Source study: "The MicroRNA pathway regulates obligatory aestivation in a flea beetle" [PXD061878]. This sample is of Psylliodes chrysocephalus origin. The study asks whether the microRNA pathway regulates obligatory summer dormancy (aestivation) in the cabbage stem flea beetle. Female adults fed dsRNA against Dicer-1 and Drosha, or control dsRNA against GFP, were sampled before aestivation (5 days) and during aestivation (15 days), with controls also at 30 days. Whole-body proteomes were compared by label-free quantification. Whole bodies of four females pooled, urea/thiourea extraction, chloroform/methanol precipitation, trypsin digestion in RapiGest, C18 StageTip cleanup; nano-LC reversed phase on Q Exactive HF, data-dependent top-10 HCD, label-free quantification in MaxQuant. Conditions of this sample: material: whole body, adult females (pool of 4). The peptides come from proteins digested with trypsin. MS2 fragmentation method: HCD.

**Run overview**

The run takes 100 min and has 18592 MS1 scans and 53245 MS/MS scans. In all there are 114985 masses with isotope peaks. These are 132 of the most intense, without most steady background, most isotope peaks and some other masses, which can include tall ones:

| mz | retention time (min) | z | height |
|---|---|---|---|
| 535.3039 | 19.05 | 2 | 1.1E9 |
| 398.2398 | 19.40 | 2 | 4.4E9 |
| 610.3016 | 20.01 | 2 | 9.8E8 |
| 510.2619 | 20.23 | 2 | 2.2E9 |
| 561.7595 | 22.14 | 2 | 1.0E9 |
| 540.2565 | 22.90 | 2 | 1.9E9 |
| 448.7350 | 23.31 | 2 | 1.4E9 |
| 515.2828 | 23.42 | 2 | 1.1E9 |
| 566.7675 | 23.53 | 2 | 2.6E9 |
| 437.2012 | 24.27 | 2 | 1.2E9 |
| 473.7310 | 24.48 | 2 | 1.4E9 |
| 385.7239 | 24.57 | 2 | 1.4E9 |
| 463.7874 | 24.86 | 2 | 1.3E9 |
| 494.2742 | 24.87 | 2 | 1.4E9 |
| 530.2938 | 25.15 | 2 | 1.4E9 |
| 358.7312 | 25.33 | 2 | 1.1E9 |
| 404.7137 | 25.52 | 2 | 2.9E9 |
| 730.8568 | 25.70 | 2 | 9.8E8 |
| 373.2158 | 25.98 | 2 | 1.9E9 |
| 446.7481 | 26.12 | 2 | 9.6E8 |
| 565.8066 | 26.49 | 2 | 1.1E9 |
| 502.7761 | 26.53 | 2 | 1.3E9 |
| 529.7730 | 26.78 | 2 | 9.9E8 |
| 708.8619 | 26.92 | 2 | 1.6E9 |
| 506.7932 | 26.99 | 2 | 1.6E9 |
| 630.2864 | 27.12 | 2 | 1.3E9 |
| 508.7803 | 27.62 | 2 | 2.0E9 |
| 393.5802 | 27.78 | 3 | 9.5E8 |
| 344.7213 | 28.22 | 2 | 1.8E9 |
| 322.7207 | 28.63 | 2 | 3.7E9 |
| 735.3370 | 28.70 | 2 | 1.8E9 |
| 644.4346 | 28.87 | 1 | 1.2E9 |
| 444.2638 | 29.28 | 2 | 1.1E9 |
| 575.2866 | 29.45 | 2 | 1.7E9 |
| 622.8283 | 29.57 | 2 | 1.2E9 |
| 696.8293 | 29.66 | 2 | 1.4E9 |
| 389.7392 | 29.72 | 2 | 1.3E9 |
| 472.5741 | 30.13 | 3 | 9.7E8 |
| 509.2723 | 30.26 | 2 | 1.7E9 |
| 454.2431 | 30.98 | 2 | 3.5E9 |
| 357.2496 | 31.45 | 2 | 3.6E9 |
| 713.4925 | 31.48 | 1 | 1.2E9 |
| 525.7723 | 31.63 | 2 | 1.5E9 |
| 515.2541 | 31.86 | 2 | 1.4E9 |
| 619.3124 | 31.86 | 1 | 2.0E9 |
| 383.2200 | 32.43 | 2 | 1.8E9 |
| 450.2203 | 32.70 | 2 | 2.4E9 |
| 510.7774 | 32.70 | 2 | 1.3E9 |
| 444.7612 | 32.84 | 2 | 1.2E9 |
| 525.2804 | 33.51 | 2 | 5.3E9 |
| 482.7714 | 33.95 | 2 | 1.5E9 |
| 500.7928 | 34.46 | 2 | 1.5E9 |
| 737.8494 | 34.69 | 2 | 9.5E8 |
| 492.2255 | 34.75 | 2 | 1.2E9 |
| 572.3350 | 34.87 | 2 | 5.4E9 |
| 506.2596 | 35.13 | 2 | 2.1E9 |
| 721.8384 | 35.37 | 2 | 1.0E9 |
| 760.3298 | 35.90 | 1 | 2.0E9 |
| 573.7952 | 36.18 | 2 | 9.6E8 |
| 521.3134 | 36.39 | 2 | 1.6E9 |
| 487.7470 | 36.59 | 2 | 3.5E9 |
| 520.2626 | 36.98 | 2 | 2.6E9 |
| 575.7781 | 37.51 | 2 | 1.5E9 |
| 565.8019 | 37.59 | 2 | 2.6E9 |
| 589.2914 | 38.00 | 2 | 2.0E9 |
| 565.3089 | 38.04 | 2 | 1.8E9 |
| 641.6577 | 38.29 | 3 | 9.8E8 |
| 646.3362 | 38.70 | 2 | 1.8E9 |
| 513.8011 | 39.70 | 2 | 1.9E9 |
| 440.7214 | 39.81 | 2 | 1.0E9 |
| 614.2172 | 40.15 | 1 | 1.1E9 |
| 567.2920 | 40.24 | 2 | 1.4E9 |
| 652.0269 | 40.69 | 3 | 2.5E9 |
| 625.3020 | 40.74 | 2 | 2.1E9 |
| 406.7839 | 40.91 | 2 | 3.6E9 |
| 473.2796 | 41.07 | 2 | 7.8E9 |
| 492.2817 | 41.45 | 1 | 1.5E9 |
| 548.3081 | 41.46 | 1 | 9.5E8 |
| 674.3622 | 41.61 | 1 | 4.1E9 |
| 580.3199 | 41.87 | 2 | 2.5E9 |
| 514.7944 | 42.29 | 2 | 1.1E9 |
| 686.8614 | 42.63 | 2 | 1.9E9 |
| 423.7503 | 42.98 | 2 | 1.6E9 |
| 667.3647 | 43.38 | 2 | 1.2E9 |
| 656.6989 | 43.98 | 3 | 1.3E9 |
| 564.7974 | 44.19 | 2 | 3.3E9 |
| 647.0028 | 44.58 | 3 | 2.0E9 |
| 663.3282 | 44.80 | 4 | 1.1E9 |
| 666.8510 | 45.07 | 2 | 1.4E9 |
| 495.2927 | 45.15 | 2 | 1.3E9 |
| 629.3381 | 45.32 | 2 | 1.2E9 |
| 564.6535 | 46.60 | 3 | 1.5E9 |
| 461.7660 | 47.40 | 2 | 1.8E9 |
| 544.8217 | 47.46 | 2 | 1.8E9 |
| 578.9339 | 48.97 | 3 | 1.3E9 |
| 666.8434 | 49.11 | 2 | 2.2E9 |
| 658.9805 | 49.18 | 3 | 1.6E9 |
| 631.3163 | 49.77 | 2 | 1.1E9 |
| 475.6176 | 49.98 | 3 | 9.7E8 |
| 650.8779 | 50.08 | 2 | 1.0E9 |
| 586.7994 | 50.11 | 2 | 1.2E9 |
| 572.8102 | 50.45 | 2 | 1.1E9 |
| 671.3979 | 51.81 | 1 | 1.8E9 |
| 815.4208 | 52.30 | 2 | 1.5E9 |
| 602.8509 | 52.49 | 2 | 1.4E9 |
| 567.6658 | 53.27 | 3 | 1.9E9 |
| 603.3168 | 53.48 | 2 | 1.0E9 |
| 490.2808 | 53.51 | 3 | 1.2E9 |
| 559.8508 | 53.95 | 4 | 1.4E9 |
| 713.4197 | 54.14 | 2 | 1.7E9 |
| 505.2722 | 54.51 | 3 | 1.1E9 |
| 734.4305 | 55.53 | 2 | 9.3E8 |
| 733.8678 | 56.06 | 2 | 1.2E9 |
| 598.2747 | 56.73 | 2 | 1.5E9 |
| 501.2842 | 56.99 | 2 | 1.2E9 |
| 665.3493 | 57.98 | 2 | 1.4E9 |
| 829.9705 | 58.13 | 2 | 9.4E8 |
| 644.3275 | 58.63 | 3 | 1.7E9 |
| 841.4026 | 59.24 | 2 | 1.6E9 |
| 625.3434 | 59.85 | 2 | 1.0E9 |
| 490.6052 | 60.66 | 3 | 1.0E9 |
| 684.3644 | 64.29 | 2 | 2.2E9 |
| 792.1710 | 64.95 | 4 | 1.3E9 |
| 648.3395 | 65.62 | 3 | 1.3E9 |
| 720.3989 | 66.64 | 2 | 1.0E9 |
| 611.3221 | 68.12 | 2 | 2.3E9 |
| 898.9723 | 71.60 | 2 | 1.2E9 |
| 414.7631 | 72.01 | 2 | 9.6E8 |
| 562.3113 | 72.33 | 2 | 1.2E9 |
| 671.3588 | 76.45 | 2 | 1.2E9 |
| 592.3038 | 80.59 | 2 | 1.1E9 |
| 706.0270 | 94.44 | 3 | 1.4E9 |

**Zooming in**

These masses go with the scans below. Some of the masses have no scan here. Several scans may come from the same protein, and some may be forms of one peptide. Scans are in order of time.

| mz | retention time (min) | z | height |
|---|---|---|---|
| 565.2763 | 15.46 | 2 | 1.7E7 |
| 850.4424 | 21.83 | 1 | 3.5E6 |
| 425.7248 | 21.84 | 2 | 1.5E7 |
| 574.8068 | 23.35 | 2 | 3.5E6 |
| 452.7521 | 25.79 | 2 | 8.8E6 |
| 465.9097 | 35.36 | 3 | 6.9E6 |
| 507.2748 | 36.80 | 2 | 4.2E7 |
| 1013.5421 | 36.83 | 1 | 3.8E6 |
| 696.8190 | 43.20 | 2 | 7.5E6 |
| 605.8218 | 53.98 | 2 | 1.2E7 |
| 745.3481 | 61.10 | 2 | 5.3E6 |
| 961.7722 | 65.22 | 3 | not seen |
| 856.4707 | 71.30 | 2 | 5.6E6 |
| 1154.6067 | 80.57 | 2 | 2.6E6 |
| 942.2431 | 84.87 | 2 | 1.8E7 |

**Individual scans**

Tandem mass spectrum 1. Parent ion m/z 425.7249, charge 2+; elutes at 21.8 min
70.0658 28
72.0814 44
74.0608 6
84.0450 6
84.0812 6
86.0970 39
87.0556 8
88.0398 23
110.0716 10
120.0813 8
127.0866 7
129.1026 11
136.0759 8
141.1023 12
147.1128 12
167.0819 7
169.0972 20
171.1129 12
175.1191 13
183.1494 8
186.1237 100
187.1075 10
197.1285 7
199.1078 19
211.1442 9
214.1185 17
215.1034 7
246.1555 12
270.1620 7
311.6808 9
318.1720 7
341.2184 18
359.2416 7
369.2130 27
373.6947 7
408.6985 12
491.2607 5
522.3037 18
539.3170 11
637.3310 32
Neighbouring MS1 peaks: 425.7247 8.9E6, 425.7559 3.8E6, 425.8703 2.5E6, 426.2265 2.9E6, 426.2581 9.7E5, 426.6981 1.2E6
Ion assignments: 175.1191 is y1 | 246.1555 is y2 | 359.2416 is y3 | 522.3037 is y4 | 637.3310 is y5 | 214.1185 is b2 | 87.0556 is a1 | 186.1237 is a2 | 187.1075 is VD-CO internal | 215.1034 is VD internal | 72.0814 is immonium V | 86.0970 is immonium L/I | 88.0398 is immonium D | 136.0759 is immonium Y
First choice: NVDYLAR, almost certain, 99%
Protein: Aspartate aminotransferase (PSYICH_LOCUS13423, A0A9P0D3T5)

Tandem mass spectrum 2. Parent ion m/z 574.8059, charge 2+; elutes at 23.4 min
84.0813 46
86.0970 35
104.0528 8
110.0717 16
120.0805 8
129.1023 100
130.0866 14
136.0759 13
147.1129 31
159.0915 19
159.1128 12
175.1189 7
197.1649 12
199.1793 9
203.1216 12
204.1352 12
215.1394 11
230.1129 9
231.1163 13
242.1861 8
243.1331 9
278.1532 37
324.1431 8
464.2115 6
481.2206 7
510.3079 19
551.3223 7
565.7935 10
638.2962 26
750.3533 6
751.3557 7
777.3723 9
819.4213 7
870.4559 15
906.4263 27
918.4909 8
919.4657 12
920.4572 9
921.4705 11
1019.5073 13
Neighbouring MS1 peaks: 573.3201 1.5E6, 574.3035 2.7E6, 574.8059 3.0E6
Ion assignments: 147.1129 is y1 | 278.1532 is y2 | 906.4263 is y8 | 1019.5073 is y9 | 242.1861 is b2 | 870.4559 is b8 | 129.1023 is y1-H2O | 130.0866 is y1-NH3 | 565.7935 is prec-NH3++ | 84.0813 is immonium K-NH3 | 86.0970 is immonium L/I | 104.0528 is immonium M
First choice: KIEEALADMK isolated at M+1, almost certain, 99%
Protein: carnitine O-palmitoyltransferase (PSYICH_LOCUS13788, A0A9P0D6D5)

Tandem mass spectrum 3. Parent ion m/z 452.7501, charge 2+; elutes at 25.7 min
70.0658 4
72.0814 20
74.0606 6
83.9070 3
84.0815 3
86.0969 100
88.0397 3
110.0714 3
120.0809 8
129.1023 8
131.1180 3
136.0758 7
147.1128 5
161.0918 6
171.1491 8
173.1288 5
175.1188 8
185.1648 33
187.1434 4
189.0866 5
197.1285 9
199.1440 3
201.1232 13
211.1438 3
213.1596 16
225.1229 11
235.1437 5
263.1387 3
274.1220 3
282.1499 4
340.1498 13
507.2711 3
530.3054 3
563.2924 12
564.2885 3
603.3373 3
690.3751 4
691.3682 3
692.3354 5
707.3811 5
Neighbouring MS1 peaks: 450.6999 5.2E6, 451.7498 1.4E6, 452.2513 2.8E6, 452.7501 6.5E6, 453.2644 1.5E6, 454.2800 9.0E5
Ion assignments: 147.1128 is y1 | 603.3373 is y5 | 189.0866 is b2 | 129.1023 is y1-H2O | 74.0606 is a1 | 161.0918 is a2 | 72.0814 is immonium V | 84.0815 is immonium K-NH3 | 86.0969 is immonium L/I | 88.0397 is immonium D
First choice: TSLDVIEK, highly likely, 85%
Protein: carnitine O-palmitoyltransferase (PSYICH_LOCUS13788, A0A9P0D6D5)

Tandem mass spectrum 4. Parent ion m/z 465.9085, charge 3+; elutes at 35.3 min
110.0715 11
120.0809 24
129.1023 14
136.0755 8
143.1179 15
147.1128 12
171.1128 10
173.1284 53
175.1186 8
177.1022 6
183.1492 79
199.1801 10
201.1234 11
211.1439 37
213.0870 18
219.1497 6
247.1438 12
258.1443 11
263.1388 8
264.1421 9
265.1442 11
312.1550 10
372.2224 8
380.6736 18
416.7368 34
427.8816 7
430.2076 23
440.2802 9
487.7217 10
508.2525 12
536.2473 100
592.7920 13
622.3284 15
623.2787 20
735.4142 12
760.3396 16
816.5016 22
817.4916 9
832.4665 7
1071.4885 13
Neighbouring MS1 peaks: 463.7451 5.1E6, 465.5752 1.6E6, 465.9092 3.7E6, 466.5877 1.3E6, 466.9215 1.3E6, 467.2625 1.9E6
Ion assignments: 175.1186 is y1 | 508.2525 is y4 | 623.2787 is y5 | 760.3396 is y6 | 380.6736 is y6++ | 430.2076 is y7++ | 487.7217 is y8++ | 1071.4885 is y9 | 536.2473 is y9++ | 592.7920 is y10++ | 427.8816 is y11+++ | 211.1439 is b2 | 183.1492 is a2 | 213.0870 is PD internal | 312.1550 is PDV internal | 110.0715 is immonium H
First choice: LPLPDVHDTMTR isolated at M+1, almost certain, 99%
Protein: carnitine O-palmitoyltransferase (PSYICH_LOCUS13788, A0A9P0D6D5)

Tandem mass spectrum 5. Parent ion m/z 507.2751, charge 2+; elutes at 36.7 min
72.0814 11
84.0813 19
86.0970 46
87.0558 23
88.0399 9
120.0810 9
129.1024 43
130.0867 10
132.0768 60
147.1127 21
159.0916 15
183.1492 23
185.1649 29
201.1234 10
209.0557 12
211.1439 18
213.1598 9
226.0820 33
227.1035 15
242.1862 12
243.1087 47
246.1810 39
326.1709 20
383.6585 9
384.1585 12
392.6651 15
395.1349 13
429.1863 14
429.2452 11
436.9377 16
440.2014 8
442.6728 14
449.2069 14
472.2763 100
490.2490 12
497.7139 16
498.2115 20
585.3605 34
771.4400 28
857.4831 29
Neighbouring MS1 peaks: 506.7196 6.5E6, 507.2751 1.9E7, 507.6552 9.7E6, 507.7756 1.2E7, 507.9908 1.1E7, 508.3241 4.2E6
Ion assignments: 147.1127 is y1 | 246.1810 is y2 | 472.2763 is y4 | 585.3605 is y5 | 771.4400 is y6 | 243.1087 is b2 | 429.1863 is b3 | 129.1024 is y1-H2O | 130.0867 is y1-NH3 | 226.0820 is b2-NH3 | 87.0558 is a1 | 183.1492 is LP-CO internal | 211.1439 is LP internal | 227.1035 is PE internal | 326.1709 is PEV internal | 72.0814 is immonium V | 84.0813 is immonium K-NH3 | 86.0970 is immonium L/I | 159.0916 is immonium W
First choice: NQWLPEVK, almost certain, 99%
Protein: Aspartate aminotransferase (PSYICH_LOCUS13423, A0A9P0D3T5)

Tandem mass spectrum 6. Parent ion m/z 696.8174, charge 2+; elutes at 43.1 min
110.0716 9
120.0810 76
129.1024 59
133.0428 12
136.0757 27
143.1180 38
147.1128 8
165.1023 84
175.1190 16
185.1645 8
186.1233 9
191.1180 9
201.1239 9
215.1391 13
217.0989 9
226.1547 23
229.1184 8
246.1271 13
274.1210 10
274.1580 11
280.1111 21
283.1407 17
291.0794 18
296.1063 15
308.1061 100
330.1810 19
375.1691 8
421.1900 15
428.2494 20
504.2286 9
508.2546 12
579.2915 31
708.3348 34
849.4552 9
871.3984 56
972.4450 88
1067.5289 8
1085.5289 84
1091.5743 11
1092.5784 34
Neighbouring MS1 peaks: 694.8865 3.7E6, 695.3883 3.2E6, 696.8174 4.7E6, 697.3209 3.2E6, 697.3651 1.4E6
Ion assignments: 175.1190 is y1 | 508.2546 is y4 | 579.2915 is y5 | 708.3348 is y6 | 871.3984 is y7 | 972.4450 is y8 | 1085.5289 is y9 | 308.1061 is b2 | 421.1900 is b3 | 504.2286 is b4-H2O | 280.1111 is a2 | 215.1391 is LT internal | 246.1271 is C(cam)L-CO internal | 274.1210 is C(cam)L internal | 375.1691 is C(cam)LT internal | 120.0810 is immonium F | 133.0428 is immonium C(cam) | 136.0757 is immonium Y
First choice: FC(cam)LTYEATMTR, almost certain, 99%
Protein: carnitine O-palmitoyltransferase (PSYICH_LOCUS13788, A0A9P0D6D5)

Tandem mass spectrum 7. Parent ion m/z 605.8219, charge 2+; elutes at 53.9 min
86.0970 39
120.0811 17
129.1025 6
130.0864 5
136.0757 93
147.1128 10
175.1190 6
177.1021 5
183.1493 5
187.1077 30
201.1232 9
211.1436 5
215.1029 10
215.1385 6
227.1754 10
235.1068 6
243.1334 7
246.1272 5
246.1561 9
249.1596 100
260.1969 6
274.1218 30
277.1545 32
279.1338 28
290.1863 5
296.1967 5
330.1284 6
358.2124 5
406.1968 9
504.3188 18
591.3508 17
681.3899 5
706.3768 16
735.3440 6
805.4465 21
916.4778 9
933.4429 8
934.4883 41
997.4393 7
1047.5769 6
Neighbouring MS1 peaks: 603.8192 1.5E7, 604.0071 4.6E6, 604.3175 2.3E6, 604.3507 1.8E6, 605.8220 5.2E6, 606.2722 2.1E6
Ion assignments: 147.1128 is y1 | 260.1969 is y2 | 504.3188 is y4 | 591.3508 is y5 | 706.3768 is y6 | 805.4465 is y7 | 934.4883 is y8 | 1047.5769 is y9 | 277.1545 is b2 | 406.1968 is b3 | 129.1025 is y1-H2O | 130.0864 is y1-NH3 | 916.4778 is y8-H2O | 933.4429 is b8-H2O | 249.1596 is a2 | 187.1077 is VD-CO internal | 215.1029 is VD internal | 215.1385 is LE-CO internal | 243.1334 is LE internal | 358.2124 is PFL internal | 86.0970 is immonium L/I | 120.0811 is immonium F | 136.0757 is immonium Y
First choice: YLEVDSPFLK, almost certain, 99%
Protein: carnitine O-palmitoyltransferase (PSYICH_LOCUS13788, A0A9P0D6D5)

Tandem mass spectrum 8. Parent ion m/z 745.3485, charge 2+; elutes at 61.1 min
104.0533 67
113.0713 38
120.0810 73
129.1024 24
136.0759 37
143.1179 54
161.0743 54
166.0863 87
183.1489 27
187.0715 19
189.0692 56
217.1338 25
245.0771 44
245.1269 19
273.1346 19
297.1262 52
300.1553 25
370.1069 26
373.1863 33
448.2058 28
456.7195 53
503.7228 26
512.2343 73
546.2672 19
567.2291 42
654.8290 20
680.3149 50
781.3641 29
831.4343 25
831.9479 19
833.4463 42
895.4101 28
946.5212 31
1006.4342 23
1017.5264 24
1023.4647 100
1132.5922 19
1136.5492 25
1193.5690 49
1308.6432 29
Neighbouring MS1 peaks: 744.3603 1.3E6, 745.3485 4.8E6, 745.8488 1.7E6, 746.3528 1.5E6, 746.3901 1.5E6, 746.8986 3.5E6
Ion assignments: 166.0863 is y1 | 297.1262 is y2 | 567.2291 is b4 | 680.3149 is b5 | 781.3641 is b6 | 895.4101 is b7 | 448.2058 is b7++ | 1023.4647 is b8 | 512.2343 is b8++ | 1136.5492 is b9 | 1193.5690 is b10 | 1006.4342 is b8-NH3 | 503.7228 is b8-NH3++ | 273.1346 is a2 | 161.0743 is GM-CO internal | 189.0692 is GM internal | 104.0533 is immonium M | 120.0810 is immonium F
First choice: NWEHITNQIGMF, almost certain, 99%
Protein: Aspartate aminotransferase (PSYICH_LOCUS13423, A0A9P0D3T5)

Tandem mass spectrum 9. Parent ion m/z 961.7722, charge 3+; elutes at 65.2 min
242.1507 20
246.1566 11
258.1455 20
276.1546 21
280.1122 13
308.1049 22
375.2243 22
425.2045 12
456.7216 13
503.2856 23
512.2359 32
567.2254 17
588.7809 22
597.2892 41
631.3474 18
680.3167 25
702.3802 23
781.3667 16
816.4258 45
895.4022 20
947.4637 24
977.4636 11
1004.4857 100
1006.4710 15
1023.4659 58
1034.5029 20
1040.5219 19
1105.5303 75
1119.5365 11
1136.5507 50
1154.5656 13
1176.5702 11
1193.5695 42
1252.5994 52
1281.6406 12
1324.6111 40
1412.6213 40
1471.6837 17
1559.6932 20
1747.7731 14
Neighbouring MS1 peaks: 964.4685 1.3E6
Against scan 8, this peptide measures about 1393.61 Da heavier. Recurring here: that scan's b4, b5, b6, b7, b8, b8++, b9 and b10. Moved by the same mass: scan 8's y1 to 1559.6932 (y13 here).
Ion assignments: 276.1546 is y2 | 375.2243 is y3 | 503.2856 is y4 | 631.3474 is y5 | 702.3802 is y6 | 816.4258 is y7 | 947.4637 is y8 | 1004.4857 is y9 | 1105.5303 is y10 | 1252.5994 is y11 | 1412.6213 is y12 | 1559.6932 is y13 | 1747.7731 is y15 | 567.2254 is b4 | 680.3167 is b5 | 781.3667 is b6 | 895.4022 is b7 | 1023.4659 is b8 | 512.2359 is b8++ | 1136.5507 is b9 | 1193.5695 is b10 | 597.2892 is b10++ | 1324.6111 is b11 | 1471.6837 is b12 | 258.1455 is y2-H2O | 1119.5365 is b9-NH3 | 588.7809 is b10-NH3++ | 242.1507 is QI internal | 280.1122 is FC(cam)-CO internal | 308.1049 is FC(cam) internal
First choice: NWEHITNQIGMFC(cam)FTGMNAQQVEK, almost certain, 99%
Protein: Aspartate aminotransferase (PSYICH_LOCUS13423, A0A9P0D3T5)

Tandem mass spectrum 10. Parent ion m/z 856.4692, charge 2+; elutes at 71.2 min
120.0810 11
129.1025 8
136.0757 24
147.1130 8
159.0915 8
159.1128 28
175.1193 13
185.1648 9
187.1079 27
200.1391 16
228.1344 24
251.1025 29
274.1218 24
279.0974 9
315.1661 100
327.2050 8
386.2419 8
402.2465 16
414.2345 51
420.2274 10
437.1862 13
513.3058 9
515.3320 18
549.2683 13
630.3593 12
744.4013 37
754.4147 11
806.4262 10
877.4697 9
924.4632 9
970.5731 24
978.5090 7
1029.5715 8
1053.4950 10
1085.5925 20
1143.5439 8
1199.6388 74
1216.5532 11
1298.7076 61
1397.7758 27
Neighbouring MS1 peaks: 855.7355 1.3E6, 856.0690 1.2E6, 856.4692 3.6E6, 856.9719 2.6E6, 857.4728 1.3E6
Ion assignments: 175.1193 is y1 | 402.2465 is y3 | 515.3320 is y4 | 630.3593 is y5 | 744.4013 is y6 | 970.5731 is y8 | 1085.5925 is y9 | 1199.6388 is y10 | 1298.7076 is y11 | 1397.7758 is y12 | 187.1079 is b2 | 315.1661 is b3 | 414.2345 is b4 | 513.3058 is b5 | 754.4147 is y13-H2O++ | 159.1128 is a2 | 386.2419 is a4 | 200.1391 is VQ-CO internal | 228.1344 is VQ internal | 327.2050 is VQV internal
First choice: SVQVVNDLINDINLR, almost certain, 99%
Protein: carnitine O-palmitoyltransferase (PSYICH_LOCUS13788, A0A9P0D6D5)

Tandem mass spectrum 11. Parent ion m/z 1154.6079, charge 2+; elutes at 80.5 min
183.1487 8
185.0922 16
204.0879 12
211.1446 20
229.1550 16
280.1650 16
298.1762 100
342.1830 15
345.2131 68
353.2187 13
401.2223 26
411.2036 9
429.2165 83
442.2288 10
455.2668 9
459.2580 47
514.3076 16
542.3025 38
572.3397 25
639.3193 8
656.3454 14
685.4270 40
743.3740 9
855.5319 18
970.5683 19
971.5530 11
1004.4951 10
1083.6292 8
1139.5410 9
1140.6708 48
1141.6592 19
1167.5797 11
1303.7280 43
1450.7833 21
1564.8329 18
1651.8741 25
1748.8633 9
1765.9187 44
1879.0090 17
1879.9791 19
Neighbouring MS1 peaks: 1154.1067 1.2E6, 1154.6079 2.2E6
Ion assignments: 345.2131 is y3 | 459.2580 is y4 | 572.3397 is y5 | 685.4270 is y6 | 855.5319 is y8 | 970.5683 is y9 | 1083.6292 is y10 | 1140.6708 is y11 | 1303.7280 is y12 | 1450.7833 is y13 | 1564.8329 is y14 | 1651.8741 is y15 | 1765.9187 is y16 | 1879.0090 is y17 | 185.0922 is b2 | 298.1762 is b3 | 429.2165 is b4 | 542.3025 is b5 | 656.3454 is b6 | 743.3740 is b7 | 1004.4951 is b9 | 442.2288 is y4-NH3 | 1748.8633 is y16-NH3 | 280.1650 is b3-H2O | 411.2036 is b4-H2O | 639.3193 is b6-NH3 | 401.2223 is a4 | 514.3076 is a5 | 183.1487 is PL-CO internal | 211.1446 is PL internal | 342.1830 is PLM internal | 455.2668 is PLMI internal
First choice: SPLMINSNFYGIDAVLLNPTK isolated at M+1, almost certain, 99%
Protein: carnitine O-palmitoyltransferase (PSYICH_LOCUS13788, A0A9P0D6D5)

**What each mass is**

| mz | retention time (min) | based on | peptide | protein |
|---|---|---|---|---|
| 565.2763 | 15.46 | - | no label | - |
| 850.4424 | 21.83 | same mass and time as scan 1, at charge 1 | NVDYLAR | Aspartate aminotransferase (A0A9P0D3T5) |
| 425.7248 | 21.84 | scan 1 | NVDYLAR | Aspartate aminotransferase (A0A9P0D3T5) |
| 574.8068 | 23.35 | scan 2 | KIEEALADMK isolated at M+1 | carnitine O-palmitoyltransferase (A0A9P0D6D5) |
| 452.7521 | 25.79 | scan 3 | TSLDVIEK | carnitine O-palmitoyltransferase (A0A9P0D6D5) |
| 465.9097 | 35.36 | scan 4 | LPLPDVHDTMTR isolated at M+1 | carnitine O-palmitoyltransferase (A0A9P0D6D5) |
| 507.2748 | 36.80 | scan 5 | NQWLPEVK | Aspartate aminotransferase (A0A9P0D3T5) |
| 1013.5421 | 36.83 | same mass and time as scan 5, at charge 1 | NQWLPEVK | Aspartate aminotransferase (A0A9P0D3T5) |
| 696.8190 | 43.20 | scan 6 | FC(cam)LTYEATMTR | carnitine O-palmitoyltransferase (A0A9P0D6D5) |
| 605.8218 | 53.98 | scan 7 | YLEVDSPFLK | carnitine O-palmitoyltransferase (A0A9P0D6D5) |
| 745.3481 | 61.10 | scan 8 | NWEHITNQIGMF | Aspartate aminotransferase (A0A9P0D3T5) |
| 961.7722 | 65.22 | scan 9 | NWEHITNQIGMFC(cam)FTGMNAQQVEK | Aspartate aminotransferase (A0A9P0D3T5) |
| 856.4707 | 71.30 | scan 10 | SVQVVNDLINDINLR | carnitine O-palmitoyltransferase (A0A9P0D6D5) |
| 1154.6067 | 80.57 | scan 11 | SPLMINSNFYGIDAVLLNPTK isolated at M+1 | carnitine O-palmitoyltransferase (A0A9P0D6D5) |
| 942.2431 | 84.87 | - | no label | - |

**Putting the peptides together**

- Scans 1, 5, 8 and 9: 4 peptides of Aspartate aminotransferase (PSYICH_LOCUS13423, A0A9P0D3T5). These scans cover residues 332-339, 364-387 and 411-417 of its 424 residues.
- Scans 2, 3, 4, 6, 7, 10 and 11: 7 peptides of carnitine O-palmitoyltransferase (PSYICH_LOCUS13788, A0A9P0D6D5). These scans cover residues 174-185, 246-266, 404-411, 530-544, 582-592, 663-672 and 750-759 of its 772 residues.